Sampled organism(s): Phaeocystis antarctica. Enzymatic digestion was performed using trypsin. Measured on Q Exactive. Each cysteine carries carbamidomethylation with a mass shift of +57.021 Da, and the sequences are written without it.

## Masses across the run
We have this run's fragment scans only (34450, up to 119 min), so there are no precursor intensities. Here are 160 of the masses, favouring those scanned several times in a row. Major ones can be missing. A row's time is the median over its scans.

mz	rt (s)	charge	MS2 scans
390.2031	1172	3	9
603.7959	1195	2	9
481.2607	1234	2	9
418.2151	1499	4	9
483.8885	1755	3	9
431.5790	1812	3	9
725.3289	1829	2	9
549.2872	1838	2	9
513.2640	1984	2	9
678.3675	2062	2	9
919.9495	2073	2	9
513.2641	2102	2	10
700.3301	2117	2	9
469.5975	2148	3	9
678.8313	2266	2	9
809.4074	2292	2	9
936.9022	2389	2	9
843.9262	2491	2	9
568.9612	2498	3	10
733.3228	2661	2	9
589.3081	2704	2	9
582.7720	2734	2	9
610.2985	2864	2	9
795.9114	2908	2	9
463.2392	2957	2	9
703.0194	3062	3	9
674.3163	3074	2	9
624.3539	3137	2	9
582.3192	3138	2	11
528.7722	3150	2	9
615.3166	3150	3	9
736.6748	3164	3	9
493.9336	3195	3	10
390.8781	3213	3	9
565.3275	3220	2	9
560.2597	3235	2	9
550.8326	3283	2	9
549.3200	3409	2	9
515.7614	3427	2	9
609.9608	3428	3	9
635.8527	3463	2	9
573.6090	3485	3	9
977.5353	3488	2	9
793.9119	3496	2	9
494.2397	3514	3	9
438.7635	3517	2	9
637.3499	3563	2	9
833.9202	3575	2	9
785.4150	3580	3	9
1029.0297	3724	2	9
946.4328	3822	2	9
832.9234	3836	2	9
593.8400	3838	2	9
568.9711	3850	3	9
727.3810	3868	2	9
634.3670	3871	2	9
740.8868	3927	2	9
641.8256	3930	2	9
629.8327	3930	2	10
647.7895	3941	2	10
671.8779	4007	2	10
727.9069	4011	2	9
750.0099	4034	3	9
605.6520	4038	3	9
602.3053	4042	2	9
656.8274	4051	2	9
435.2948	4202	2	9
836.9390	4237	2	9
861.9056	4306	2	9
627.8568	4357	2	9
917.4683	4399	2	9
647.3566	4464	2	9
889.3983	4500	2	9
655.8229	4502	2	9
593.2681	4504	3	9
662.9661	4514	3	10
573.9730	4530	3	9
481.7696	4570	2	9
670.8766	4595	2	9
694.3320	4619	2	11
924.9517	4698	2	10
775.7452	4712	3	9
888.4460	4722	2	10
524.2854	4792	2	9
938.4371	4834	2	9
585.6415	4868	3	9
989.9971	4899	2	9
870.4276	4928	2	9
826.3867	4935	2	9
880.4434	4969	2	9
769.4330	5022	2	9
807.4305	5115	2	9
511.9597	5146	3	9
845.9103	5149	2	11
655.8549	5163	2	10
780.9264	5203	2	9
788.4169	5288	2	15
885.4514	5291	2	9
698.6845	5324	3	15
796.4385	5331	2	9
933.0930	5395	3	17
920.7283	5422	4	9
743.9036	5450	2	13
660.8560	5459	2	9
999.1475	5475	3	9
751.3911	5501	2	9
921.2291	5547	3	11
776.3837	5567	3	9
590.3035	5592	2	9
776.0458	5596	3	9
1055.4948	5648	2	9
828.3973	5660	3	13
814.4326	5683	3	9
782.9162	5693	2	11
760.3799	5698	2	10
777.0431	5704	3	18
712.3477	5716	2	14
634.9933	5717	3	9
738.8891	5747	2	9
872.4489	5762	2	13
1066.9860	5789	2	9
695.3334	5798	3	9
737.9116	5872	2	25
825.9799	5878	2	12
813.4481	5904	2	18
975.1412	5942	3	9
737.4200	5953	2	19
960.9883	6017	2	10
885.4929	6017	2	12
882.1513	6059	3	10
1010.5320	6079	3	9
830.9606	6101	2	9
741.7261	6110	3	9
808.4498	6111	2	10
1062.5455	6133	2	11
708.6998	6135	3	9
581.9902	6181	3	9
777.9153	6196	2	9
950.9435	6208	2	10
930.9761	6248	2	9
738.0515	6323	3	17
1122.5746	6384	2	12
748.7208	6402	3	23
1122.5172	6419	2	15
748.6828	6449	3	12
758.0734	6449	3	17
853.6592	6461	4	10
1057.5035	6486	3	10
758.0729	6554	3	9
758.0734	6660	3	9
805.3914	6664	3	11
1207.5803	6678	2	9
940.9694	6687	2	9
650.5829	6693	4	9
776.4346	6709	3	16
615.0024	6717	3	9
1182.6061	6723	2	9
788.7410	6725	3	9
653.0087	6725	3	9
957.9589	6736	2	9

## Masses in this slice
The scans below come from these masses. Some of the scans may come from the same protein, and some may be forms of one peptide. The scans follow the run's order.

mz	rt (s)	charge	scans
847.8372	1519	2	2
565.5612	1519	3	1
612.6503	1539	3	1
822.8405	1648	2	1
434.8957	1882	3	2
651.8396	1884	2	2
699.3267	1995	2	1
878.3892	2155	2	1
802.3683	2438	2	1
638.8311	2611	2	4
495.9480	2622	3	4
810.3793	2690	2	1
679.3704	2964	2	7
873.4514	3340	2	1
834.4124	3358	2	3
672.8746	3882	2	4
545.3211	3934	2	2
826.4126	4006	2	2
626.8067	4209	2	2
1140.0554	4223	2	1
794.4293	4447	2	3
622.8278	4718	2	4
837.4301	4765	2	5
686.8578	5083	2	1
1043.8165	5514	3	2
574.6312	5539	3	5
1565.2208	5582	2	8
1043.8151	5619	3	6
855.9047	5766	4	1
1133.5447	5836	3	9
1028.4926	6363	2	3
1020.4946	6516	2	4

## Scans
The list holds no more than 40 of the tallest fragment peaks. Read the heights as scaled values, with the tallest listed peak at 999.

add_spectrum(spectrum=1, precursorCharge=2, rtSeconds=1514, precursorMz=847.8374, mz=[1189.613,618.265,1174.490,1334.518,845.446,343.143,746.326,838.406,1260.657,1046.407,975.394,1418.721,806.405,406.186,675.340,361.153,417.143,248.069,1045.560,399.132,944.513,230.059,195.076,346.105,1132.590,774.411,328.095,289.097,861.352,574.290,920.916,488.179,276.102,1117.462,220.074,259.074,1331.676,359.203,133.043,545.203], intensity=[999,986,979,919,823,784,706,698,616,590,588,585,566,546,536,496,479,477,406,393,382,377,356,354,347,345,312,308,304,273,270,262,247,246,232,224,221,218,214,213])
Assigned peaks: {"133.04": "a1+", "220.07": "a2+", "230.06": "b2-H2O+", "248.07": "b2+", "289.10": "int. CGA", "343.14": "b3-H2O+", "361.15": "b3+", "406.19": "y3+", "618.27": "y5+", "746.33": "y6+", "861.35": "y7+", "975.39": "y8+", "1117.46": "y10+", "1174.49": "y11+", "1334.52": "y12+"}
Candidate sequences:
  CSICGAANDQPDACR 99%
Protein: Uncharacterized protein (PANT1444_LOCUS10501, A0A7S0ELY3)

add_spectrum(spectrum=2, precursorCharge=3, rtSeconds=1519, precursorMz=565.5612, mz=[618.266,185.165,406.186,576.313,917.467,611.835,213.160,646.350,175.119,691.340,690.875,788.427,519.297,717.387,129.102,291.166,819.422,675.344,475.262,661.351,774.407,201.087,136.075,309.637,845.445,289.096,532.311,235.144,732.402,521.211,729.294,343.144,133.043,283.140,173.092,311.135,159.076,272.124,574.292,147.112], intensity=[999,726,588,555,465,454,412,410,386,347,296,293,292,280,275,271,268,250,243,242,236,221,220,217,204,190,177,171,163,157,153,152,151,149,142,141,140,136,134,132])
Assigned peaks: {"133.04": "a1+", "175.12": "y1+", "289.10": "int. CGA", "309.64": "y5++", "343.14": "b3-H2O+", "406.19": "y3+", "521.21": "y4+", "618.27": "y5+", "729.29": "y6-NH3+"}
Candidate sequences:
  CSICGAANDQPDACR 90%
Protein: Uncharacterized protein (PANT1444_LOCUS10501, A0A7S0ELY3)

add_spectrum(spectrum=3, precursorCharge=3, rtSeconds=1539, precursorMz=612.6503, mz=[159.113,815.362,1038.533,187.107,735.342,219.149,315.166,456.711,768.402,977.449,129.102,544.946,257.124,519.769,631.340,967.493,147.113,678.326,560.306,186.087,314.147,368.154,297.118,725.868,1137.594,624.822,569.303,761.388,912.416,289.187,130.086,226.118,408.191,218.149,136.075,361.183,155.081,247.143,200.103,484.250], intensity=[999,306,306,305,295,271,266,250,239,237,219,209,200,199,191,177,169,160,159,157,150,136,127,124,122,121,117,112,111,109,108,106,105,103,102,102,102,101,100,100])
Assigned peaks: {"129.10": "y1-H2O+", "130.09": "y1-NH3+", "147.11": "y1+", "159.11": "a2+", "186.09": "int. GQ", "187.11": "b2+", "200.10": "int. QA", "218.15": "y2+", "257.12": "int. QQ", "289.19": "y3+", "314.15": "int. GQQ", "315.17": "b3+", "484.25": "y10++", "519.77": "y11++", "560.31": "y6+", "569.30": "y12++", "624.82": "y13-NH3++", "631.34": "y7+", "725.87": "y15++", "761.39": "y16++", "768.40": "y8+", "967.49": "y10+", "1038.53": "y11+", "1137.59": "y12+"}
Candidate sequences:
  SVQAGQQVAAQHAAAEAAK 99%
Protein: Uncharacterized protein (PANT1444_LOCUS326, A0A7S0HB17)

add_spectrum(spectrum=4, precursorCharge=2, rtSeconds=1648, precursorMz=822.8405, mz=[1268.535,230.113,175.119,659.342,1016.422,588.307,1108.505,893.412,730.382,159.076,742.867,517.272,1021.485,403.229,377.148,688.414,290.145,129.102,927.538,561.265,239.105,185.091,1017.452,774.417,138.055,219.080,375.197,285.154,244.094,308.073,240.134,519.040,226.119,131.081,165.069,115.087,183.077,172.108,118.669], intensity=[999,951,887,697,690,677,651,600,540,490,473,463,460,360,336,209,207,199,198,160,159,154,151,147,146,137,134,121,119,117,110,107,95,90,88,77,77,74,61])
Assigned peaks: {"131.08": "a2+", "159.08": "b2+", "175.12": "y1+", "219.08": "int. AM[Oxidation]", "230.11": "b3+", "290.15": "y2+", "308.07": "int. M[Oxidation]C", "377.15": "b4+", "403.23": "y3+", "517.27": "y4+", "588.31": "y5+", "659.34": "y6+", "730.38": "y7+", "893.41": "y8+", "1108.51": "y10+", "1268.54": "y11+"}
Candidate sequences:
  SAAM[Oxidation]CSQM[Dioxidation]AAANLDR 90%
Protein: Uncharacterized protein (PANT1444_LOCUS19374, A0A7S0NE89)

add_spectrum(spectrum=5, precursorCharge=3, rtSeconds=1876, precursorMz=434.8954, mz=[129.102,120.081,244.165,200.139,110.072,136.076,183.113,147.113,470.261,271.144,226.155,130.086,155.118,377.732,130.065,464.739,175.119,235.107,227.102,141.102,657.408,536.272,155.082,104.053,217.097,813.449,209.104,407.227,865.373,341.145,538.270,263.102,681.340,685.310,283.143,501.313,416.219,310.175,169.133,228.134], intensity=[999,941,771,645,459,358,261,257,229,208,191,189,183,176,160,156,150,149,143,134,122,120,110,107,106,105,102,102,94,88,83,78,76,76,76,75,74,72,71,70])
Assigned peaks: {"120.08": "immonium F", "129.10": "y1-H2O+", "130.09": "y1-NH3+", "147.11": "y1+", "200.14": "a2+", "226.16": "y2-H2O+", "227.10": "int. PE", "228.13": "b2+", "235.11": "int. FD-CO", "244.17": "y2+", "263.10": "int. FD", "407.23": "y8++", "464.74": "y9++", "470.26": "y4+", "538.27": "y10++", "813.45": "y8+"}
Candidate sequences:
  NLFDGSAKPEPK 99%
Protein: Protein kinase domain-containing protein (PANT1444_LOCUS2149, A0A7S0E1D5)

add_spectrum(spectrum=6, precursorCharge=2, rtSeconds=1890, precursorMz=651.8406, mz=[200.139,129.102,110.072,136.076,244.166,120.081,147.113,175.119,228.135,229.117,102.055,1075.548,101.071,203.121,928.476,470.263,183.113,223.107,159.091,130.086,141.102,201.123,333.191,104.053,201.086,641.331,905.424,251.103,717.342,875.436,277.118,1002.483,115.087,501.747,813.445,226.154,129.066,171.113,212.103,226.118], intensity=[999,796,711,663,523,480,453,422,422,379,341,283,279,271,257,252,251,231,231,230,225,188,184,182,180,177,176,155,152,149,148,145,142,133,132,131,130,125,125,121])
The same neutral mass as scan 5, in a different charge state and at about the same time. Recurring here: scan 5's b2+, y1+, y2+, y4+ and y8+.
Assigned peaks: {"102.06": "immonium E", "120.08": "immonium F", "129.10": "y1-H2O+", "130.09": "y1-NH3+", "147.11": "y1+", "200.14": "a2+", "226.15": "y2-H2O+", "228.14": "b2+", "244.17": "y2+", "470.26": "y4+", "813.45": "y8+", "928.48": "y9+", "1075.55": "y10+"}
Candidate sequences:
  NLFDGSAKPEPK 99%
Protein: Protein kinase domain-containing protein (PANT1444_LOCUS2149, A0A7S0E1D5)

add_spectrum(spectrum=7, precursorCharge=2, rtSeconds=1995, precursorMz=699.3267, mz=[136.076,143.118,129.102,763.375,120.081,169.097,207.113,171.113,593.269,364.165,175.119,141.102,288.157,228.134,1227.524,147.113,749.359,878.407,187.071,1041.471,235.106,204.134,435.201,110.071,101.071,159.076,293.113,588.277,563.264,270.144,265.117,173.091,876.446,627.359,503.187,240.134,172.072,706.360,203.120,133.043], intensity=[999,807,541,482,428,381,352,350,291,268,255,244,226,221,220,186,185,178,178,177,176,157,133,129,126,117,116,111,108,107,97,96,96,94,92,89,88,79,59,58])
Assigned peaks: {"129.10": "y1-H2O+", "136.08": "immonium Y", "143.12": "a2+", "147.11": "y1+", "171.11": "b2+", "228.13": "b3+", "563.26": "y5+", "749.36": "y7+", "878.41": "y8+", "1041.47": "y9+", "1227.52": "y11+"}
Candidate sequences:
  AVGEYESVEDATK 99%
Protein: Aminopeptidase (PANT1444_LOCUS10448, A0A7S0ENH7)

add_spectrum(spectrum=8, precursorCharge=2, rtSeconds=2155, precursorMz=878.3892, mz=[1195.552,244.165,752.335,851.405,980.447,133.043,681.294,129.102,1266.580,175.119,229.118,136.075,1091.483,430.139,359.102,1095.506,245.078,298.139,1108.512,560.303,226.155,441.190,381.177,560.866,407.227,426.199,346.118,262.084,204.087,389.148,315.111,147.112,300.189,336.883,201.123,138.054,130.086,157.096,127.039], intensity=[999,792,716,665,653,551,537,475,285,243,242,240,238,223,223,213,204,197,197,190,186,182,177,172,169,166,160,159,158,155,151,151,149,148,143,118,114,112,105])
Assigned peaks: {"129.10": "y1-H2O+", "130.09": "y1-NH3+", "133.04": "immonium C(cam)", "136.08": "immonium Y", "147.11": "y1+", "201.12": "a2+", "226.16": "y2-H2O+", "229.12": "b2+", "244.17": "y2+", "262.08": "int. CT", "346.12": "int. ANC", "389.15": "b3+", "407.23": "y3+", "681.29": "y5+", "752.34": "y6+", "851.41": "y7+", "980.45": "y8+", "1091.48": "y9-NH3+", "1108.51": "y9+", "1266.58": "y11+"}
Candidate sequences:
  IDCTASQEVANCYPK 99%
Protein: ACT domain-containing protein (PANT1444_LOCUS19853, A0A7S0I2V6)

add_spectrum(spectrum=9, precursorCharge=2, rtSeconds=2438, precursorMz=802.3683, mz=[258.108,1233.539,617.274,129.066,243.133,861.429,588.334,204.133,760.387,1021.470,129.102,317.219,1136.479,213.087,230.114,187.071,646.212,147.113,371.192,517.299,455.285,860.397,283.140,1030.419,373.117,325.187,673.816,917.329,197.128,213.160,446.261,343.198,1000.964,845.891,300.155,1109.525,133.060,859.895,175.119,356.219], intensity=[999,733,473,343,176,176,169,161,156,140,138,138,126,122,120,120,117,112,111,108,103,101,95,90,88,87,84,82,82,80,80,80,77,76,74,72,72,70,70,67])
Assigned peaks: {"129.07": "b2+", "129.10": "y1-H2O+", "147.11": "y1+", "187.07": "int. GE", "204.13": "y2+", "213.09": "int. PD", "230.11": "a3+", "243.13": "int. EL", "258.11": "b3+", "300.16": "int. GEL", "317.22": "y3+", "343.20": "a4+", "371.19": "b4+", "373.12": "int. PDC", "446.26": "y4+", "517.30": "y5+", "588.33": "y6+", "617.27": "y12++", "646.21": "int. PDCTGD", "673.82": "y13++", "760.39": "y8+", "861.43": "y9+", "1021.47": "y10+", "1136.48": "y11+", "1233.54": "y12+"}
Candidate sequences:
  AGELPDCTGDAAELGK 99%
Protein: glutamate--tRNA ligase (PANT1444_LOCUS14954, A0A7S0EZM0)

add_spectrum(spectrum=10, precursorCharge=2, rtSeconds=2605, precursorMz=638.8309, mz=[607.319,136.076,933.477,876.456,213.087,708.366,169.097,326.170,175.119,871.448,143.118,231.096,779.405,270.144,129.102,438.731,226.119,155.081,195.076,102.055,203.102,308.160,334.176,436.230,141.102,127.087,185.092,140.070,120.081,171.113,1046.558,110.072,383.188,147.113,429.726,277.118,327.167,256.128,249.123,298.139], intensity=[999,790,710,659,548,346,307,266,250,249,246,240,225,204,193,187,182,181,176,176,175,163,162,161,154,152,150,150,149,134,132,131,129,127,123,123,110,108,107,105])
Assigned peaks: {"102.06": "a1+", "120.08": "immonium F", "127.09": "int. GP-CO", "141.10": "int. PA-CO", "143.12": "int. LG-CO", "155.08": "int. GP", "169.10": "int. PA", "171.11": "int. LG", "175.12": "y1+", "203.10": "a2+", "213.09": "b2-H2O+", "226.12": "int. GPA", "231.10": "b2+", "270.14": "int. PAT", "326.17": "b3-H2O+", "327.17": "int. GPAT", "383.19": "b4-H2O+", "429.73": "y8-H2O++", "438.73": "y8++", "607.32": "y5+", "708.37": "y6+", "779.41": "y7+", "876.46": "y8+", "933.48": "y9+", "1046.56": "y10+"}
Candidate sequences:
  ETLGPATPTSFR 99%
Protein: Protein kinase domain-containing protein (PANT1444_LOCUS18607, A0A7S0HZJ0)

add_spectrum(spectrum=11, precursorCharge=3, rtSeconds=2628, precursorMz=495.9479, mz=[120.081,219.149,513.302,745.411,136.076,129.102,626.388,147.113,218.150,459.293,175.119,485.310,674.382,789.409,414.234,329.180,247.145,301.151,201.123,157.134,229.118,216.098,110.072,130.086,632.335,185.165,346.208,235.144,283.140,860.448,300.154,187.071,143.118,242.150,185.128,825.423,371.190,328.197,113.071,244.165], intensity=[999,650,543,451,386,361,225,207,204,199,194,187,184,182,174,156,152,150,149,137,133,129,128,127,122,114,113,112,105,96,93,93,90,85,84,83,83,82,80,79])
Assigned peaks: {"129.10": "y1-H2O+", "130.09": "y1-NH3+", "147.11": "y1+", "201.12": "y2-NH3+", "218.15": "y2+", "283.14": "b3-H2O+", "300.15": "int. LAD", "301.15": "b3+", "328.20": "y3-H2O+", "329.18": "y3-NH3+", "346.21": "y3+", "414.23": "b4+", "459.29": "y4+", "485.31": "a5+", "513.30": "b5+", "626.39": "b6+", "674.38": "y6+", "789.41": "y7+", "860.45": "y8+"}
Candidate sequences:
  KGDLVLADSQLQAK 99%
Protein: Uncharacterized protein (PANT1444_LOCUS19374, A0A7S0NE89)

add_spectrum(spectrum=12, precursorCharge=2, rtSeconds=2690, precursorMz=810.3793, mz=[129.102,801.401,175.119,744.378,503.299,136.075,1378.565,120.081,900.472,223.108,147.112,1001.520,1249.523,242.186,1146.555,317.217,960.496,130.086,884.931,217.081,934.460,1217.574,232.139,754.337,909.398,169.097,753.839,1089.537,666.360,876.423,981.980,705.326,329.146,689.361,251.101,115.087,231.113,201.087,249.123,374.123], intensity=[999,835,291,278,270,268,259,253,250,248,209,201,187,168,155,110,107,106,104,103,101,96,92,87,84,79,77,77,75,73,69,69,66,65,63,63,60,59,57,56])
Assigned peaks: {"129.10": "y1-H2O+", "130.09": "y1-NH3+", "147.11": "y1+", "242.19": "b2+", "317.22": "y3+", "503.30": "y4+", "753.84": "y12++", "754.34": "y12++ 13C", "876.42": "y7+", "1249.52": "y10+", "1378.57": "y11+"}
Candidate sequences:
  LKEEDEEEDWGLK 99%
Protein: K Homology domain-containing protein (PANT1444_LOCUS9049, A0A7S0EI37)

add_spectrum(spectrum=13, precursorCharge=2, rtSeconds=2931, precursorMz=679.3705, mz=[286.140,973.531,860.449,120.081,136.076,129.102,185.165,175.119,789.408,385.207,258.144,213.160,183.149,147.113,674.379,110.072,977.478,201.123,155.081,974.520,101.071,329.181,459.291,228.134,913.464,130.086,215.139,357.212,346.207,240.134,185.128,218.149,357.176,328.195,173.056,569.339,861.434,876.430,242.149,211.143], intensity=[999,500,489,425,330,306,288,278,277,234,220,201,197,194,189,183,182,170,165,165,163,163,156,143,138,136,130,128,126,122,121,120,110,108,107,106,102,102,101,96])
Relative to scan 11, this peptide measures about 128.10 Da lighter. Recurring here: that scan's y1+, y2+, y3+, y4+, y6+, y7+ and y8+. Moved by the same mass: scan 11's b3+ to 173.06 (b2+ here), b4+ to 286.14 (b3+ here), b5+ to 385.21 (b4+ here).
Assigned peaks: {"101.07": "immonium Q", "129.10": "y1-H2O+", "130.09": "y1-NH3+", "147.11": "y1+", "173.06": "b2+", "185.13": "int. LA", "185.17": "int. LV-CO", "201.12": "y2-NH3+", "213.16": "int. LV", "218.15": "y2+", "242.15": "int. QL", "258.14": "a3+", "286.14": "b3+", "328.20": "y3-H2O+", "329.18": "y3-NH3+", "346.21": "y3+", "357.21": "a4+", "385.21": "b4+", "459.29": "y4+", "674.38": "y6+", "789.41": "y7+", "860.45": "y8+", "973.53": "y9+"}
Candidate sequences:
  GDLVLADSQLQAK 99%
Protein: Uncharacterized protein (PANT1444_LOCUS19374, A0A7S0NE89)

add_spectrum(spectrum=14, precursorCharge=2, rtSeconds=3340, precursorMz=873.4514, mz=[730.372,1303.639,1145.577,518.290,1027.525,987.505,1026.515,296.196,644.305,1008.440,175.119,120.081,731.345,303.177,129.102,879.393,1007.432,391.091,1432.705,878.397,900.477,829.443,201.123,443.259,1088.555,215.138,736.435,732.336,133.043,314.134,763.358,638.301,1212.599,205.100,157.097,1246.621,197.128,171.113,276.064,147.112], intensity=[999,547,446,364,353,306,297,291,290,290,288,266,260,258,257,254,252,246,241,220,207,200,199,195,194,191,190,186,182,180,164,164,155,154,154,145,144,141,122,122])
Assigned peaks: {"171.11": "int. AV", "175.12": "y1+", "197.13": "b2-H2O+", "201.12": "int. TV", "215.14": "b2+", "296.20": "b3-H2O+", "518.29": "y4+", "730.37": "y6+", "829.44": "y7+", "900.48": "y8+", "987.51": "y9+", "1088.56": "y10+", "1145.58": "y11+", "1246.62": "y12+", "1303.64": "y13+", "1432.71": "y14+"}
Candidate sequences:
  LTVEGTGTSAVPDLTER 99%
Protein: ACT domain-containing protein (PANT1444_LOCUS19853, A0A7S0I2V6)

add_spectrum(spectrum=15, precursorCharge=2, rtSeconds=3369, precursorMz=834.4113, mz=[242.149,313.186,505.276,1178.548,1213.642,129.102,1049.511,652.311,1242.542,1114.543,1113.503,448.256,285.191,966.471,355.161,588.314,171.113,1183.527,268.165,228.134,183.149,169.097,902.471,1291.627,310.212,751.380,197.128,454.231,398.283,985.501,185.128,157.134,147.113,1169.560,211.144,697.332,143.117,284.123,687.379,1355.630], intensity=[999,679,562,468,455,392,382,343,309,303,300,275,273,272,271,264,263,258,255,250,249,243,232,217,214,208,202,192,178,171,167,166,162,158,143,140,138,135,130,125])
Assigned peaks: {"129.10": "y1-H2O+", "147.11": "y1+", "242.15": "b3+", "285.19": "a4+", "313.19": "b4+", "448.26": "y4+", "505.28": "y5+", "588.31": "y6-CH4SO+", "652.31": "y6+", "687.38": "y7-CH4SO+", "751.38": "y7+", "902.47": "y9-CH4SO+", "966.47": "y9+", "1049.51": "y10-CH4SO+", "1113.50": "y10+", "1178.55": "y11-CH4SO+", "1242.54": "y11+", "1291.63": "y12-CH4SO+", "1355.63": "y12+"}
Candidate sequences:
  AGLALEM[Oxidation]SQVM[Oxidation]GPGFK 99%
Protein: FAD-binding FR-type domain-containing protein (PANT1444_LOCUS22166, A0A7S0I6K3)

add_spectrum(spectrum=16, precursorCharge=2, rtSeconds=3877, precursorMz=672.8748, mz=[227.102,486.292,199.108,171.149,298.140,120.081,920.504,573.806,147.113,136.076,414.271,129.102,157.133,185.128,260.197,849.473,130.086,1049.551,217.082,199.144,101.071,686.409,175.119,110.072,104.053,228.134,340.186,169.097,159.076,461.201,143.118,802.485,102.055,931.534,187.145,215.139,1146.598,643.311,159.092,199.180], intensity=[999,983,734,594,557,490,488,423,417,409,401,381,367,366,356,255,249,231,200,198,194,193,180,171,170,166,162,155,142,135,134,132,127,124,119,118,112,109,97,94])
Assigned peaks: {"102.06": "immonium E", "129.10": "y1-H2O+", "130.09": "y1-NH3+", "136.08": "immonium Y", "147.11": "y1+", "171.15": "a2+", "199.11": "int. PE-CO", "199.14": "b2+", "227.10": "int. PE", "260.20": "y2+", "298.14": "int. PEA", "340.19": "int. IPE", "461.20": "int. PEAY", "486.29": "y4+", "573.81": "y10++", "686.41": "y6+", "849.47": "y7+", "920.50": "y8+", "1049.55": "y9+", "1146.60": "y10+"}
Candidate sequences:
  VVPEAYSIPELK 99%
Protein: ACT domain-containing protein (PANT1444_LOCUS19853, A0A7S0I2V6)

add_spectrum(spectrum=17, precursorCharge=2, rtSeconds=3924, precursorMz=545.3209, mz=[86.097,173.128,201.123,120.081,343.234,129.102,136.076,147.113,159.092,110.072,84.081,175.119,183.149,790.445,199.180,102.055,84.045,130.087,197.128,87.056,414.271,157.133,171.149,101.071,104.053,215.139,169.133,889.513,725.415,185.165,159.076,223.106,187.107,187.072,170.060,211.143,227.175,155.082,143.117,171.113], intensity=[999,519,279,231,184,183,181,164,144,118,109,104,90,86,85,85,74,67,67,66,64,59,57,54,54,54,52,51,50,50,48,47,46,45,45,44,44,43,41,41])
Assigned peaks: {"84.08": "immonium K-NH3", "86.10": "immonium L/I", "87.06": "immonium N", "120.08": "immonium F", "129.10": "y1-H2O+", "130.09": "y1-NH3+", "147.11": "y1+", "169.13": "int. VP-CO", "173.13": "a2+", "187.11": "int. VS", "197.13": "int. VP", "201.12": "b2+", "343.23": "y3+", "790.45": "y7+", "889.51": "y8+"}
Candidate sequences:
  SLVSFNVPVK 90%
Protein: ACT domain-containing protein (PANT1444_LOCUS19853, A0A7S0I2V6)

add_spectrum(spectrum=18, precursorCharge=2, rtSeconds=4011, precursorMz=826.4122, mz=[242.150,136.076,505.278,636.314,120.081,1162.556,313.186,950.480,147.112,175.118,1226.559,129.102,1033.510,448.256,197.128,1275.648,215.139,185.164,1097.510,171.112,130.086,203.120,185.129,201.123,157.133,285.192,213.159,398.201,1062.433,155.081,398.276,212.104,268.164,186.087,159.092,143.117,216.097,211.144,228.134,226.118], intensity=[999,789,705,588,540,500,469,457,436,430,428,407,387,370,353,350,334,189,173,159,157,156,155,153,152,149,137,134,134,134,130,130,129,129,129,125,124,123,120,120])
Against scan 15, this peptide measures about 16.00 Da lighter. Shared peaks include that scan's b3+, b4+, y1+, y4+ and y5+. Moved by the same mass: scan 15's y6+ to 636.31, y9+ to 950.48, y10+ to 1097.51, y11+ to 1226.56.
Assigned peaks: {"120.08": "immonium F", "129.10": "y1-H2O+", "130.09": "y1-NH3+", "143.12": "int. GL-CO", "147.11": "y1+", "155.08": "int. GP", "157.13": "int. LA-CO", "171.11": "int. GL", "185.13": "int. LA", "212.10": "int. GPG", "216.10": "int. SQ", "228.13": "int. QV", "242.15": "b3+", "285.19": "a4+", "313.19": "b4+", "448.26": "y4+", "505.28": "y5+", "636.31": "y6+", "950.48": "y9+", "1033.51": "y10-CH4SO+", "1097.51": "y10+", "1162.56": "y11-CH4SO+", "1226.56": "y11+", "1275.65": "y12-CH4SO+"}
Candidate sequences:
  AGLALEM[Oxidation]SQVMGPGFK 99%
Protein: FAD-binding FR-type domain-containing protein (PANT1444_LOCUS22166, A0A7S0I6K3)

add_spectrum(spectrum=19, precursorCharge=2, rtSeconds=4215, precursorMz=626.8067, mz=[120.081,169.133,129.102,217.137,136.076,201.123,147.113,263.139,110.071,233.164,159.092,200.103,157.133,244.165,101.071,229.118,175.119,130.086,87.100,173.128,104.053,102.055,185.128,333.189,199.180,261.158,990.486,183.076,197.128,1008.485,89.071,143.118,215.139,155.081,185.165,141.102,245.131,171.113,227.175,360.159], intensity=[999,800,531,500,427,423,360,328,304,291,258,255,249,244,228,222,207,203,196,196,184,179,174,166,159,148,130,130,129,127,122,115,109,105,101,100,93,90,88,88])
Assigned peaks: {"104.05": "immonium M", "129.10": "y1-H2O+", "130.09": "y1-NH3+", "147.11": "y1+", "159.09": "immonium W", "217.14": "a2+", "245.13": "b2+", "333.19": "y2+", "360.16": "b3+", "1008.49": "y9+"}
Candidate sequences:
  LMDASGITMWK 90%
Protein: ACT domain-containing protein (PANT1444_LOCUS19853, A0A7S0I2V6)

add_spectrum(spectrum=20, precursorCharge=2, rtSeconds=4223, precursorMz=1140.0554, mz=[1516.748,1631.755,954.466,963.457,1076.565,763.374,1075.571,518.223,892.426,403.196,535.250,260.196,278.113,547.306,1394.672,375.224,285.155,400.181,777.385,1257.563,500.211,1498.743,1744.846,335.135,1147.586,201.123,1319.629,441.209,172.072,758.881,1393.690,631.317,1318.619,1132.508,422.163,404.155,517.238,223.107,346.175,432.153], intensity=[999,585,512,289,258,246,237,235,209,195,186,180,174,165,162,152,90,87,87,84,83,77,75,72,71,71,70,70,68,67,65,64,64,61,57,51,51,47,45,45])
Assigned peaks: {"172.07": "int. NG", "201.12": "b2+", "260.20": "y2+", "278.11": "int. YN", "285.16": "int. NGI", "335.14": "int. YNG", "346.18": "b3-H2O+", "375.22": "y3+", "400.18": "int. NGID", "441.21": "int. PTGNA", "517.24": "b5-H2O+", "518.22": "b5-NH3+", "535.25": "b5+", "547.31": "y5+", "631.32": "y12++", "758.88": "y15++", "763.37": "b7+", "892.43": "y8+", "963.46": "y9+", "1076.57": "y10+", "1132.51": "b11+", "1147.59": "y11+", "1498.74": "b15-H2O+", "1516.75": "b15+", "1631.76": "y16+", "1744.85": "y17+"}
Candidate sequences:
  LSYNGIDPTGNALAESETADLK 99%
Protein: ACT domain-containing protein (PANT1444_LOCUS19853, A0A7S0I2V6)

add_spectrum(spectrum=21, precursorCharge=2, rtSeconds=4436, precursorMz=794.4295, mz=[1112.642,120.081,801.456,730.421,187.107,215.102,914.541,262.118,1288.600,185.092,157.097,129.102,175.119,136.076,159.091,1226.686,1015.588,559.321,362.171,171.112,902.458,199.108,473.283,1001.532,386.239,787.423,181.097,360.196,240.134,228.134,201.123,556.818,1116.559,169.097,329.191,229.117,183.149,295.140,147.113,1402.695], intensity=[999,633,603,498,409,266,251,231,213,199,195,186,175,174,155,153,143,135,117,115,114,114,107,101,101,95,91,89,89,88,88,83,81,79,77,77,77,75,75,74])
Assigned peaks: {"120.08": "immonium F", "171.11": "int. PT-CO", "175.12": "y1+", "181.10": "int. PT-H2O", "187.11": "a2+", "199.11": "int. PT", "201.12": "int. TV", "215.10": "b2+", "262.12": "int. FN", "360.20": "y3+", "362.17": "b3+", "473.28": "y4+", "556.82": "y11++", "730.42": "y7+", "801.46": "y8+", "914.54": "y9+", "1015.59": "y10+", "1112.64": "y11+", "1226.69": "y12+"}
Candidate sequences:
  DVFNPTLAGTVIQGR 99%
Protein: ACT domain-containing protein (PANT1444_LOCUS19853, A0A7S0I2V6)
Another precursor seems to contribute: SPLGDDVDLDALAER (2+, m/z 793.39): b2+ 185.09, y5+ 559.32, y8+ 902.46, y10+ 1116.56, y12+ 1288.60

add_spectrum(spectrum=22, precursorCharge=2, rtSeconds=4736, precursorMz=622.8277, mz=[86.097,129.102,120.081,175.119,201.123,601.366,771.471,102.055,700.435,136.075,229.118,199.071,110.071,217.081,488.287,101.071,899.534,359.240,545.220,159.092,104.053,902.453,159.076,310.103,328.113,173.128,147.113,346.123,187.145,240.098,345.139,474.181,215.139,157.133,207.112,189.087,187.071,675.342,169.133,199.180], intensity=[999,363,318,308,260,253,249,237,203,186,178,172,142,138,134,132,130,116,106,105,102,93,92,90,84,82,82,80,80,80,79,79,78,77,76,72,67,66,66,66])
Assigned peaks: {"86.10": "immonium L/I", "101.07": "immonium Q", "102.06": "a1+", "175.12": "y1+", "189.09": "a2+", "199.07": "b2-H2O+", "217.08": "b2+", "328.11": "b3-H2O+", "345.14": "int. SEQ", "346.12": "b3+", "359.24": "y3+", "474.18": "b4+", "488.29": "y4+", "545.22": "b5+", "601.37": "y5+", "700.44": "y6+", "771.47": "y7+", "899.53": "y8+"}
Candidate sequences:
  [Acetyl]-SSEQAVLEALR 99%
Protein: Protein kinase domain-containing protein (PANT1444_LOCUS18607, A0A7S0HZJ0)

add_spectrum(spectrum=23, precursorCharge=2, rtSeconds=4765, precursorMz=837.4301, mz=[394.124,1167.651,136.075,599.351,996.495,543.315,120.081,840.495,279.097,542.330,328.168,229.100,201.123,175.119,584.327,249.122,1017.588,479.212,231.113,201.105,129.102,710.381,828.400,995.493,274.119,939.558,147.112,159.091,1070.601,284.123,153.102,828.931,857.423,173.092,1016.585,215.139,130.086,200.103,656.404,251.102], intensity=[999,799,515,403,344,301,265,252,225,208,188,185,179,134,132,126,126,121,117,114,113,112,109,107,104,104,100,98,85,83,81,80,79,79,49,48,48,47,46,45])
Assigned peaks: {"129.10": "y1-H2O+", "130.09": "y1-NH3+", "136.08": "immonium Y", "147.11": "y1+", "201.11": "int. PM-CO", "229.10": "int. PM", "251.10": "a2+", "279.10": "b2+", "328.17": "int. PMV", "394.12": "b3+", "542.33": "y6+", "584.33": "y12++", "599.35": "y7+", "710.38": "y8-NH3+", "840.50": "y9+", "939.56": "y10+", "1070.60": "y11+", "1167.65": "y12+"}
Candidate sequences:
  YDDIPMVLQGPGAGLK 99%
Protein: ACT domain-containing protein (PANT1444_LOCUS19853, A0A7S0I2V6)

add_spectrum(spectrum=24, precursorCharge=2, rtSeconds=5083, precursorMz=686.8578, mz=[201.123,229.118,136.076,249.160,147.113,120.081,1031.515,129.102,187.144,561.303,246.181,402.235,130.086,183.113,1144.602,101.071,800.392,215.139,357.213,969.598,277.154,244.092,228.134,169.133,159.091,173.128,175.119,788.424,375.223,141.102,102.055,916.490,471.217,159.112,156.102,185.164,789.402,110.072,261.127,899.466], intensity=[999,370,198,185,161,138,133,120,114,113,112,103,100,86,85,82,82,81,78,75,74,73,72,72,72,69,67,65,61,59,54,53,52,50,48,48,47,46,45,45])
Assigned peaks: {"101.07": "immonium Q", "102.06": "immonium E", "129.10": "y1-H2O+", "130.09": "y1-NH3+", "147.11": "y1+", "159.09": "immonium W", "201.12": "a2+", "228.13": "int. NL", "229.12": "b2+", "244.09": "int. DQ", "246.18": "y2+", "357.21": "y3-H2O+", "375.22": "y3+", "471.22": "int. LDQN", "561.30": "y4+", "788.42": "y6+", "899.47": "y7-NH3+", "916.49": "y7+", "1031.52": "y8+", "1144.60": "y9+"}
Candidate sequences:
  DILDQNLWEVK 99%
Protein: Protein kinase domain-containing protein (PANT1444_LOCUS18607, A0A7S0HZJ0)

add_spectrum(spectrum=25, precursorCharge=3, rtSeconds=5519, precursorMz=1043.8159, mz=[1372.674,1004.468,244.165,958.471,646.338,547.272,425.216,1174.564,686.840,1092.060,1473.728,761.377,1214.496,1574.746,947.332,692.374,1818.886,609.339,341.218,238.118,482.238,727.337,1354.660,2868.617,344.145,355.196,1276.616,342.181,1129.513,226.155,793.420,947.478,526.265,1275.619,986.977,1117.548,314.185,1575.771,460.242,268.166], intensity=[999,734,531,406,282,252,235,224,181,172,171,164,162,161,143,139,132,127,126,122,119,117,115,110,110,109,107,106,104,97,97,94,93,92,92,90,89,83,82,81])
Assigned peaks: {"226.16": "y2-H2O+", "244.17": "y2+", "268.17": "int. PLG", "342.18": "int. PPF", "344.15": "b3+", "355.20": "y3-H2O+", "460.24": "y4+", "547.27": "y5+", "609.34": "int. PLGPPF", "646.34": "y6+", "686.84": "y13++", "761.38": "y7+", "947.33": "b9+", "958.47": "y18++", "986.98": "y19++", "1004.47": "y9+", "1092.06": "y21++", "1117.55": "y10+", "1174.56": "y11+", "1214.50": "b12+", "1275.62": "y12+", "1276.62": "y12+ 13C", "1354.66": "y13-H2O+", "1372.67": "y13+", "1473.73": "y14+", "1574.75": "y15+", "1818.89": "y17+"}
Candidate sequences:
  LDDEEGGCAPLGPPFTTPTGIGWDVSSEPK 99%
Protein: Uncharacterized protein (PANT1444_LOCUS19374, A0A7S0NE89)

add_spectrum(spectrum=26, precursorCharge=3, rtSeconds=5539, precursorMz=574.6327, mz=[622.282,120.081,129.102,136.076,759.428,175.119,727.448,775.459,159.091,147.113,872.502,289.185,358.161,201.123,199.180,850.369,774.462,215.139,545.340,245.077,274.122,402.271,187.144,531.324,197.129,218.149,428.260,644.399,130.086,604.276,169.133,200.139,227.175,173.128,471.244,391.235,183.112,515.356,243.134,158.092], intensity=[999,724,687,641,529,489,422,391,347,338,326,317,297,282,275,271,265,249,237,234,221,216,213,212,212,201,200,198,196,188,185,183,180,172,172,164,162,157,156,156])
Assigned peaks: none made
Candidate sequences: none found

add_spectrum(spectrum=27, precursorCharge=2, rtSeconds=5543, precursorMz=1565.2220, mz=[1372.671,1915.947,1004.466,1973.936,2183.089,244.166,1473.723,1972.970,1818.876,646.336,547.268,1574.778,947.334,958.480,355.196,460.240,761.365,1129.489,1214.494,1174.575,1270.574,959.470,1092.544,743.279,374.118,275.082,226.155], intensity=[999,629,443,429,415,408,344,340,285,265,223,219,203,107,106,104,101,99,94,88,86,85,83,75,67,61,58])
The same neutral mass as scan 25, in a different charge state and at about the same time. Shared peaks include that scan's y7+, y9+, y11+, y13+, y14+, y15+, y17+ and y18++.
Assigned peaks: {"226.16": "y2-H2O+", "244.17": "y2+", "275.08": "int. GGC", "355.20": "y3-H2O+", "374.12": "int. DEE", "460.24": "y4+", "547.27": "y5+", "646.34": "y6+", "761.37": "y7+", "947.33": "b9+", "958.48": "y18++", "1004.47": "y9+", "1174.58": "y11+", "1214.49": "b12+", "1372.67": "y13+", "1473.72": "y14+", "1574.78": "y15+", "1818.88": "y17+", "1915.95": "y18+", "1972.97": "y19+", "2183.09": "y21+"}
Candidate sequences:
  LDDEEGGCAPLGPPFTTPTGIGWDVSSEPK 90%
Protein: Uncharacterized protein (PANT1444_LOCUS19374, A0A7S0NE89)

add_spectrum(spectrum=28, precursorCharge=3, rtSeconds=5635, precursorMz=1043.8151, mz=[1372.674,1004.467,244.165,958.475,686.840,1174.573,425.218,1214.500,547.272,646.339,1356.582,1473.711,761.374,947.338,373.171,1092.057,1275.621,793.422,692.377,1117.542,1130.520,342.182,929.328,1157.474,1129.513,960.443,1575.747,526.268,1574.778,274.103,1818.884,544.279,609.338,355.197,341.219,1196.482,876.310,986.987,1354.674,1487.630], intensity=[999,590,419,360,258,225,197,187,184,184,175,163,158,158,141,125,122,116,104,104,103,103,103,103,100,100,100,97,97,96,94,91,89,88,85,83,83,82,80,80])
The same precursor as scan 25, but 2 min later. Recurring here: scan 25's y13+, y13++, y14+, y15+, y17+, y18++, y19++ and y21++.
Assigned peaks: {"244.17": "y2+", "342.18": "int. PPF", "355.20": "y3-H2O+", "544.28": "int. PPFTT", "547.27": "y5+", "609.34": "int. PLGPPF", "646.34": "y6+", "686.84": "y13++", "761.37": "y7+", "876.31": "b8+", "929.33": "b9-H2O+", "947.34": "b9+", "958.48": "y18++", "986.99": "y19++", "1004.47": "y9+", "1092.06": "y21++", "1117.54": "y10+", "1157.47": "b11+", "1174.57": "y11+", "1196.48": "b12-H2O+", "1214.50": "b12+", "1275.62": "y12+", "1354.67": "y13-H2O+", "1372.67": "y13+", "1473.71": "y14+", "1574.78": "y15+", "1818.88": "y17+"}
Candidate sequences:
  LDDEEGGCAPLGPPFTTPTGIGWDVSSEPK 99%
Protein: Uncharacterized protein (PANT1444_LOCUS19374, A0A7S0NE89)

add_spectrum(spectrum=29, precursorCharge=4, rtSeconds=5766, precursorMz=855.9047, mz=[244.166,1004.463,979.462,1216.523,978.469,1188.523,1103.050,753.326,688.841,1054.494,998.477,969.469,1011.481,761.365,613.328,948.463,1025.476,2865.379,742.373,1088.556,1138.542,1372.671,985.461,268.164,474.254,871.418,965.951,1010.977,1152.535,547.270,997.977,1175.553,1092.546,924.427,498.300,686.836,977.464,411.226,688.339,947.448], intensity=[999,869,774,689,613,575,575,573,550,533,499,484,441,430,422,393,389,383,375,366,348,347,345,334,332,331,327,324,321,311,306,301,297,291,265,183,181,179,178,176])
Assigned peaks: none made
Candidate sequences: no reliable match

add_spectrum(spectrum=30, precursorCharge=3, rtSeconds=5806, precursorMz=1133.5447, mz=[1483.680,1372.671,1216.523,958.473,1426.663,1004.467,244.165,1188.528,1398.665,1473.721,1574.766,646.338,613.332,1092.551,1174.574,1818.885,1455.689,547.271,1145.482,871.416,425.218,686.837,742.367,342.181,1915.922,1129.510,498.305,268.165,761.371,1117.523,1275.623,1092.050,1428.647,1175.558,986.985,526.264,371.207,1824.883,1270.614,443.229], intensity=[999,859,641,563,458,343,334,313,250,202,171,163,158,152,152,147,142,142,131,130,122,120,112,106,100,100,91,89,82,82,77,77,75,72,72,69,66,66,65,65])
Relative to scan 27, the neutral mass is about 269.18 Da heavier. Recurring here: scan 27's y9+, y11+, y13+, y14+, y15+, y17+, y18+ and y18++. Shifted by that mass: scan 27's b9+ to 1216.52 (b11+ here), b12+ to 1483.68 (b14+ here).
Assigned peaks: {"244.17": "y2+", "268.17": "int. PLG", "342.18": "int. PPF", "443.23": "int. PPFT", "498.31": "b4+", "547.27": "y5+", "613.33": "b5+", "646.34": "y6+", "686.84": "y13++", "742.37": "b6+", "761.37": "y7+", "871.42": "b7+", "958.47": "y18++", "986.99": "y19++", "1004.47": "y9+", "1092.05": "y21++", "1092.55": "y21++ 13C", "1145.48": "b10+", "1174.57": "y11+", "1188.53": "a11+", "1216.52": "b11+", "1275.62": "y12+", "1372.67": "y13+", "1398.67": "a13+", "1426.66": "b13+", "1455.69": "y14-H2O+", "1473.72": "y14+", "1483.68": "b14+", "1574.77": "y15+", "1818.89": "y17+", "1915.92": "y18+"}
Candidate sequences:
  LRLDDEEGGCAPLGPPFTTPTGIGWDVSSEPK 99%
Protein: Uncharacterized protein (PANT1444_LOCUS19374, A0A7S0NE89)

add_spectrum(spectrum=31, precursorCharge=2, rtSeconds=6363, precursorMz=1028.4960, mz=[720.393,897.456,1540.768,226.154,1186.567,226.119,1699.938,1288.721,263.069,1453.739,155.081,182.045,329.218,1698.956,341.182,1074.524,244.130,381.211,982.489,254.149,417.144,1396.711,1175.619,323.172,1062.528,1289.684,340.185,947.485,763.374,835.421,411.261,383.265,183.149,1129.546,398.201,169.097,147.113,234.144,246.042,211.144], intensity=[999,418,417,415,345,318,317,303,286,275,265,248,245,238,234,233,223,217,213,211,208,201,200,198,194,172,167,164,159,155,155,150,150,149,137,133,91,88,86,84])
Assigned peaks: {"147.11": "y1+", "155.08": "int. PG", "183.15": "int. PI-CO", "211.14": "int. PI", "226.12": "int. GVS-H2O", "234.14": "y2+", "244.13": "int. GVS", "254.15": "int. PGV", "263.07": "b2+", "340.19": "int. PLE", "341.18": "int. PGVS", "381.21": "y3+", "398.20": "int. PGVSG", "417.14": "b4+", "720.39": "y6+", "835.42": "y7+", "897.46": "y17++", "982.49": "y8+", "1129.55": "y9+", "1186.57": "y10+", "1396.71": "y12+", "1453.74": "y13+", "1540.77": "y14+"}
Candidate sequences:
  DM[Oxidation]PGVSGPIGFFDPLEFSK 99%
Protein: Uncharacterized protein (PANT1444_LOCUS16800, A0A7S0F3J5)

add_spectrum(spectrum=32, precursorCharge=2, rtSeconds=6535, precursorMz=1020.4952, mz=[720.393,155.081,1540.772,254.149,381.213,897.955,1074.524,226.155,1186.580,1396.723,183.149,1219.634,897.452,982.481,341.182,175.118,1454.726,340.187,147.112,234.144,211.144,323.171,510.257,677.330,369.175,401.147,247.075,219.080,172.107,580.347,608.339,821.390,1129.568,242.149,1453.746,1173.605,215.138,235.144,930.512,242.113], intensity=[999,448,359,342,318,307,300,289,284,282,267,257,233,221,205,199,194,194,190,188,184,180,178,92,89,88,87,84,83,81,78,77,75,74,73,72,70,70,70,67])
Compared with scan 31, the neutral mass is about 16.00 Da lighter. Shared peaks include scan 31's y6+, y8+, y9+, y10+, y12+, y13+, y14+ and y17++. Moved by the same mass: that scan's b2+ to 247.08, b4+ to 401.15.
Assigned peaks: {"147.11": "y1+", "155.08": "int. PG", "183.15": "int. PI-CO", "211.14": "int. PI", "219.08": "a2+", "234.14": "y2+", "242.11": "int. SGP", "247.08": "b2+", "254.15": "int. PGV", "340.19": "int. PLE", "341.18": "int. PGVS", "381.21": "y3+", "401.15": "b4+", "510.26": "y4+", "677.33": "int. PIGFFD", "720.39": "y6+", "897.45": "y17++", "897.96": "y17++ 13C", "982.48": "y8+", "1129.57": "y9+", "1186.58": "y10+", "1396.72": "y12+", "1453.75": "y13+", "1540.77": "y14+"}
Candidate sequences:
  DMPGVSGPIGFFDPLEFSK 99%
Protein: Uncharacterized protein (PANT1444_LOCUS16800, A0A7S0F3J5)

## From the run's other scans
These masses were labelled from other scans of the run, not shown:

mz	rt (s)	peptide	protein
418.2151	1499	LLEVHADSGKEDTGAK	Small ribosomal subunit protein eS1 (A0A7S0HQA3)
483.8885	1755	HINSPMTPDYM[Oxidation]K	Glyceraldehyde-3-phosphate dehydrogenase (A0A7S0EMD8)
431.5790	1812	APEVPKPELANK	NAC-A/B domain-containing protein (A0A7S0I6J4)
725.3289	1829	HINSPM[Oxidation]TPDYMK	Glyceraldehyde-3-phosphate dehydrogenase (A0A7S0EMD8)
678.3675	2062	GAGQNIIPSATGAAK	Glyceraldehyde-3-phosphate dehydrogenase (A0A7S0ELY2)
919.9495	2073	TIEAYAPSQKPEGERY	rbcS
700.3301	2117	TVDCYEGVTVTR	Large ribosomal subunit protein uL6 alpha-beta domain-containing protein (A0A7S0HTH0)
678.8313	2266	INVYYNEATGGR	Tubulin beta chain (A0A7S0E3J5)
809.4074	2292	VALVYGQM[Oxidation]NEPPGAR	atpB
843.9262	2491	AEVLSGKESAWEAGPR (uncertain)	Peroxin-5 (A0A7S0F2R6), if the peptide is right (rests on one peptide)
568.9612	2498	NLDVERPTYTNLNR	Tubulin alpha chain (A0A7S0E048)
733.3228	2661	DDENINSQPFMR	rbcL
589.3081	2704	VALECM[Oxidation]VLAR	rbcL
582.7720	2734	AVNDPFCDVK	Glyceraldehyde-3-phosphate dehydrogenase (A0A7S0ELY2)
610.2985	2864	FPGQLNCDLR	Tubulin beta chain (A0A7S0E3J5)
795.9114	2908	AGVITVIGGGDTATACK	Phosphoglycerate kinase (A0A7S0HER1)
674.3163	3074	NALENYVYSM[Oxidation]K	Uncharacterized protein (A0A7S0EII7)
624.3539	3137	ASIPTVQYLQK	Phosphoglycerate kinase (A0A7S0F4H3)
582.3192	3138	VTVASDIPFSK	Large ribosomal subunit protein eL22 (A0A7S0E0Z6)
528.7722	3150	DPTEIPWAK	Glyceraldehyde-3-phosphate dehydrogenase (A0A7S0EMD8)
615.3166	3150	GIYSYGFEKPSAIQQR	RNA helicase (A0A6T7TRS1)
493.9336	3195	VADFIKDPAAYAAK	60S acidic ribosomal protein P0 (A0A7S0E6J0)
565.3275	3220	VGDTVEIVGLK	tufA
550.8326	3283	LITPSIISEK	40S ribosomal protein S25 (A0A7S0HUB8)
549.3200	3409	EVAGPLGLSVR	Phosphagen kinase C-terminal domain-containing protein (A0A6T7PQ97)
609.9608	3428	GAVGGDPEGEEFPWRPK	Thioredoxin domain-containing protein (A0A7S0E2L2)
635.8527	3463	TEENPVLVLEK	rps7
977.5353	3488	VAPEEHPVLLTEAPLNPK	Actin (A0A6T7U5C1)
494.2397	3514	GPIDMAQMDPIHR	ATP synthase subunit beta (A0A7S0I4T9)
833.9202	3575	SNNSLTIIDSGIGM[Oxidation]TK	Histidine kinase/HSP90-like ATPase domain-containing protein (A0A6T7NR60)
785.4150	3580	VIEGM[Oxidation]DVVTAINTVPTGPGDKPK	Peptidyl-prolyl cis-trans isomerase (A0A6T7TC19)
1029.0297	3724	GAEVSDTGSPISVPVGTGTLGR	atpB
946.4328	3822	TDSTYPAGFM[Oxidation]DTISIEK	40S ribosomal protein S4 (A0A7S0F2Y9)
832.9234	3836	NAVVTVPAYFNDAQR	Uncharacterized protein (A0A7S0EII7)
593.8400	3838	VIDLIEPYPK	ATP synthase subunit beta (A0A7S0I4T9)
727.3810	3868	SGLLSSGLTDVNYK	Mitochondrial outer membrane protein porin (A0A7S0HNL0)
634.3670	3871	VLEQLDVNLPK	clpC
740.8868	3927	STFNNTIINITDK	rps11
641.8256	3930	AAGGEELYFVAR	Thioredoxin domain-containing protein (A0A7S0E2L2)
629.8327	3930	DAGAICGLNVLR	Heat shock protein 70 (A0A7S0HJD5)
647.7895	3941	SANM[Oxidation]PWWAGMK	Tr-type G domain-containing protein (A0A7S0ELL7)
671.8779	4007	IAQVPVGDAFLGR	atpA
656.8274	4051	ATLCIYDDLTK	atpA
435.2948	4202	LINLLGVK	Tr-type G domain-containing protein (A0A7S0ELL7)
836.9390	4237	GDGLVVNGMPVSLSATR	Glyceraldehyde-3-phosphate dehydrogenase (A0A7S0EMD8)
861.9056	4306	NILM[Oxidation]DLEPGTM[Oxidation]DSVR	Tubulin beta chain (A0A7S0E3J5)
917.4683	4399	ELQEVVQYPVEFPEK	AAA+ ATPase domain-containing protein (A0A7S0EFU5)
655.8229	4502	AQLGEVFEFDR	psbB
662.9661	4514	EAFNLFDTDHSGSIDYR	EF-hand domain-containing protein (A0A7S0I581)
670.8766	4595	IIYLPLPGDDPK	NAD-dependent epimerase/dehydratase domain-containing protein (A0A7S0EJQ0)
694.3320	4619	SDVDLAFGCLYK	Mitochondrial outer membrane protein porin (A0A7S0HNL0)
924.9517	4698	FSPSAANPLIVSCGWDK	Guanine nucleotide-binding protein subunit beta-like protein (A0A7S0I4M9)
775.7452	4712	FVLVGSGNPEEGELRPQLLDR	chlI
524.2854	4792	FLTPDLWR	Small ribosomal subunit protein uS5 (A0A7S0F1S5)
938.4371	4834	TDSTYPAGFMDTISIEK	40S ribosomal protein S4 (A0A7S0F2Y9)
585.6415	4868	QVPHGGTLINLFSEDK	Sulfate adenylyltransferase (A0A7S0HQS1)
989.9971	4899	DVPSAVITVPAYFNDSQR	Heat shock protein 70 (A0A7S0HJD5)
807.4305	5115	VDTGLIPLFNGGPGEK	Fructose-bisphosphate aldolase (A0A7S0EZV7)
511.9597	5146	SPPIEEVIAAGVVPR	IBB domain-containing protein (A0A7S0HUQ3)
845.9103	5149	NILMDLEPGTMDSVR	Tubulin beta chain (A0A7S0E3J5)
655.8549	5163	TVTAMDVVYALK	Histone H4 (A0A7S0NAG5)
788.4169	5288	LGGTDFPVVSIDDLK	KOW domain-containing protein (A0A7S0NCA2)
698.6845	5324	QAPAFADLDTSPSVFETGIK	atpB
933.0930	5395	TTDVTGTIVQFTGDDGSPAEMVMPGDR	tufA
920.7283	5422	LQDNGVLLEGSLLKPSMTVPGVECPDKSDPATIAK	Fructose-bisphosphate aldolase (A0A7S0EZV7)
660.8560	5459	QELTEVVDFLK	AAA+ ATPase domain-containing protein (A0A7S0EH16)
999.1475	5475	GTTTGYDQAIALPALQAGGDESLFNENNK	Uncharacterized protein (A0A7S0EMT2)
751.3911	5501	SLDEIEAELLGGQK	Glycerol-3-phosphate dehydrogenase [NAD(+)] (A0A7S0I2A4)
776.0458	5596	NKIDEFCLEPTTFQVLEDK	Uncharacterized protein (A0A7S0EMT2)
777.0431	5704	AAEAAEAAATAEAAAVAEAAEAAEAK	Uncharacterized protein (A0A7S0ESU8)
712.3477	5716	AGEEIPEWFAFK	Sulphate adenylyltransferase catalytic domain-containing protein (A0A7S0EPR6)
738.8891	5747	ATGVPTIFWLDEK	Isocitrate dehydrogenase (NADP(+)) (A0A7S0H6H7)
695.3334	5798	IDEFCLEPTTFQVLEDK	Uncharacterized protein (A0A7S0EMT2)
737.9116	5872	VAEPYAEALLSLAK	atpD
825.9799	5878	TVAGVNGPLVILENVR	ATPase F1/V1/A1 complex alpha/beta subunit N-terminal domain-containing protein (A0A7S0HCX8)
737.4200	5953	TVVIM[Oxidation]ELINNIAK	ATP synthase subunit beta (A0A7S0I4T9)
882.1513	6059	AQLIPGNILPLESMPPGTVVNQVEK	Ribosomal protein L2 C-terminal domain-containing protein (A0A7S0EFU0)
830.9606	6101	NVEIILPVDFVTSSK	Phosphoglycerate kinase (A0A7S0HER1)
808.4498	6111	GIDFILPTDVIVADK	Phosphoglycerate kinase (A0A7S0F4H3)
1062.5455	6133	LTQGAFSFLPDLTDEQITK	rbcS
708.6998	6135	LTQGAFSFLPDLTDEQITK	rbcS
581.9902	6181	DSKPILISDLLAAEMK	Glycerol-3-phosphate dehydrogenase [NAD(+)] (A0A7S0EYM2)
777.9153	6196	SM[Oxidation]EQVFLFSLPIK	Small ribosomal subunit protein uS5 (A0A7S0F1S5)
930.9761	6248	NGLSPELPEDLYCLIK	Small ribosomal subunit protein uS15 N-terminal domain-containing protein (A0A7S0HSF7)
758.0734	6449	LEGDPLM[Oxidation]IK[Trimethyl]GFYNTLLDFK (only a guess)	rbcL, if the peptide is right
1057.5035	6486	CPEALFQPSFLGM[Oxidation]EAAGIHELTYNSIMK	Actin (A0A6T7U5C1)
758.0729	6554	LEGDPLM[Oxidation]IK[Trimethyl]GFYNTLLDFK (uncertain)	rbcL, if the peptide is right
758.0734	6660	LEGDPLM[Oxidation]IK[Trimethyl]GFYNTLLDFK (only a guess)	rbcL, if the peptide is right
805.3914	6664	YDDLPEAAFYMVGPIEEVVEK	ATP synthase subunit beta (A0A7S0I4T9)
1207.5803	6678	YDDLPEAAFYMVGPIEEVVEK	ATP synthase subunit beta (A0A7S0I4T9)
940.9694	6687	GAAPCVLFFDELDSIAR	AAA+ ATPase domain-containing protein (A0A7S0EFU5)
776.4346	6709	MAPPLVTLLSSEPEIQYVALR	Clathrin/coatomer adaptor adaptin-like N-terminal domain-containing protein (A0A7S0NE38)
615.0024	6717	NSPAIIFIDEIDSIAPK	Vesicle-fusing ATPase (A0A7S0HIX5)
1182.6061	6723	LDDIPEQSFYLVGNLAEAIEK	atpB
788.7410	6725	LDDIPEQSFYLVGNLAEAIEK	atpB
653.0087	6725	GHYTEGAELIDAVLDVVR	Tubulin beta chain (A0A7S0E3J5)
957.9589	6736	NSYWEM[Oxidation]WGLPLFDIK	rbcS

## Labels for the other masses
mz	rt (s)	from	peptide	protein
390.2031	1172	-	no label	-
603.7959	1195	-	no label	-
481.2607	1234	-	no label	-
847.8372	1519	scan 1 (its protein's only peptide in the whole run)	CSICGAANDQPDACR	Uncharacterized protein (A0A7S0ELY3) (rests on one peptide)
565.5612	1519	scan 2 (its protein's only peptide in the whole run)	CSICGAANDQPDACR	Uncharacterized protein (A0A7S0ELY3) (rests on one peptide)
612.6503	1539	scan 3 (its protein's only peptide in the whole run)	SVQAGQQVAAQHAAAEAAK	Uncharacterized protein (A0A7S0HB17) (rests on one peptide)
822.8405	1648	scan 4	SAAM[Oxidation]CSQM[Dioxidation]AAANLDR	Uncharacterized protein (A0A7S0NE89)
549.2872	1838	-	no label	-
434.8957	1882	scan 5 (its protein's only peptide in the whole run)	NLFDGSAKPEPK	Protein kinase domain-containing protein (A0A7S0E1D5) (rests on one peptide)
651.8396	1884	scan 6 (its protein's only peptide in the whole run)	NLFDGSAKPEPK	Protein kinase domain-containing protein (A0A7S0E1D5) (rests on one peptide)
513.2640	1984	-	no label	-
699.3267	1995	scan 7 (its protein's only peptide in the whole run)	AVGEYESVEDATK	Aminopeptidase (A0A7S0ENH7) (rests on one peptide)
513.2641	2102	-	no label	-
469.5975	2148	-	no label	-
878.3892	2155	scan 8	IDCTASQEVANCYPK	ACT domain-containing protein (A0A7S0I2V6)
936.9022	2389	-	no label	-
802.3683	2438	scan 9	AGELPDCTGDAAELGK	glutamate--tRNA ligase (A0A7S0EZM0)
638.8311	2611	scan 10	ETLGPATPTSFR	Protein kinase domain-containing protein (A0A7S0HZJ0)
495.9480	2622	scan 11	KGDLVLADSQLQAK	Uncharacterized protein (A0A7S0NE89)
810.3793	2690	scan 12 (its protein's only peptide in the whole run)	LKEEDEEEDWGLK	K Homology domain-containing protein (A0A7S0EI37) (rests on one peptide)
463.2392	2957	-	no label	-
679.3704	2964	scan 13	GDLVLADSQLQAK	Uncharacterized protein (A0A7S0NE89)
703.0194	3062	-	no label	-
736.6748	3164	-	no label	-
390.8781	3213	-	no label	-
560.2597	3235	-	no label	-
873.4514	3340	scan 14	LTVEGTGTSAVPDLTER	ACT domain-containing protein (A0A7S0I2V6)
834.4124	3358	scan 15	AGLALEM[Oxidation]SQVM[Oxidation]GPGFK	FAD-binding FR-type domain-containing protein (A0A7S0I6K3)
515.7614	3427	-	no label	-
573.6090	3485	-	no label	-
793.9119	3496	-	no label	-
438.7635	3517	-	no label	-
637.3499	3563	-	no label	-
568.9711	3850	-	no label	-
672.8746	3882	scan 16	VVPEAYSIPELK	ACT domain-containing protein (A0A7S0I2V6)
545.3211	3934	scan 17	SLVSFNVPVK	ACT domain-containing protein (A0A7S0I2V6)
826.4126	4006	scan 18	AGLALEM[Oxidation]SQVMGPGFK	FAD-binding FR-type domain-containing protein (A0A7S0I6K3)
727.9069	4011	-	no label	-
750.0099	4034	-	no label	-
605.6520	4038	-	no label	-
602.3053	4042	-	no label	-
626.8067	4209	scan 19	LMDASGITMWK	ACT domain-containing protein (A0A7S0I2V6)
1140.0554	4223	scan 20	LSYNGIDPTGNALAESETADLK	ACT domain-containing protein (A0A7S0I2V6)
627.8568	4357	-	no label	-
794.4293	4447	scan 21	DVFNPTLAGTVIQGR	ACT domain-containing protein (A0A7S0I2V6)
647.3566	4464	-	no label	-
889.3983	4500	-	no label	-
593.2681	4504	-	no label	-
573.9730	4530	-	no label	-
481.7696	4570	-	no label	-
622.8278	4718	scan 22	[Acetyl]-SSEQAVLEALR	Protein kinase domain-containing protein (A0A7S0HZJ0)
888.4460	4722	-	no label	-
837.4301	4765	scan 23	YDDIPMVLQGPGAGLK	ACT domain-containing protein (A0A7S0I2V6)
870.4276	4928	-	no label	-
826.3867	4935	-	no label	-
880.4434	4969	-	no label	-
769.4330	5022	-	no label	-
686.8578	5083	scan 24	DILDQNLWEVK	Protein kinase domain-containing protein (A0A7S0HZJ0)
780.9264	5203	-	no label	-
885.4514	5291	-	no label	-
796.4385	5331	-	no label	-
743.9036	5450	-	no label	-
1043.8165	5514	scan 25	LDDEEGGCAPLGPPFTTPTGIGWDVSSEPK	Uncharacterized protein (A0A7S0NE89)
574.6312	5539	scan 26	no label	-
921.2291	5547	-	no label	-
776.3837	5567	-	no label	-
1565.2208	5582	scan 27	LDDEEGGCAPLGPPFTTPTGIGWDVSSEPK	Uncharacterized protein (A0A7S0NE89)
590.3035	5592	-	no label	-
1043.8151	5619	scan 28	LDDEEGGCAPLGPPFTTPTGIGWDVSSEPK	Uncharacterized protein (A0A7S0NE89)
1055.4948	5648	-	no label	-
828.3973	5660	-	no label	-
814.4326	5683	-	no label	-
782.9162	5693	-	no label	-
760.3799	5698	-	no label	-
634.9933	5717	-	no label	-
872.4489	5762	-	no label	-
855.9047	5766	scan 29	no label	-
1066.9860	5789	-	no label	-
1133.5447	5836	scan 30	LRLDDEEGGCAPLGPPFTTPTGIGWDVSSEPK	Uncharacterized protein (A0A7S0NE89)
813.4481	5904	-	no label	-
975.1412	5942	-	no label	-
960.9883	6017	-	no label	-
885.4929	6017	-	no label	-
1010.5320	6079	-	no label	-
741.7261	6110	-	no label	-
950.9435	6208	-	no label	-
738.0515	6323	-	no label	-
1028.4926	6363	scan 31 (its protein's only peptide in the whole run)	DM[Oxidation]PGVSGPIGFFDPLEFSK	Uncharacterized protein (A0A7S0F3J5) (rests on one peptide)
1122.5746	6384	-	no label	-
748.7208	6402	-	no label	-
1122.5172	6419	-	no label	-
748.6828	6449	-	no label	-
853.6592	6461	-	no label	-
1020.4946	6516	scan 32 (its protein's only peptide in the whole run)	DMPGVSGPIGFFDPLEFSK	Uncharacterized protein (A0A7S0F3J5) (rests on one peptide)
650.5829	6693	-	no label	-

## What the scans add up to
- Scans 4, 11, 13, 25, 27, 28 and 30: 5 peptides of Uncharacterized protein (PANT1444_LOCUS19374, A0A7S0NE89). These scans cover residues 46-59 and 73-119 of its 167 residues.
- Scans 8, 14, 16, 17, 19, 20, 21 and 23: 8 peptides of ACT domain-containing protein (PANT1444_LOCUS19853, A0A7S0I2V6). These scans cover residues 270-280, 292-303, 337-351, 386-402, 592-613, 630-644, 872-887 and 903-912 of its 914 residues.
- Scans 10, 22 and 24: 3 peptides of Protein kinase domain-containing protein (PANT1444_LOCUS18607, A0A7S0HZJ0). These scans cover residues 2-12, 214-224 and 533-544 of its 597 residues.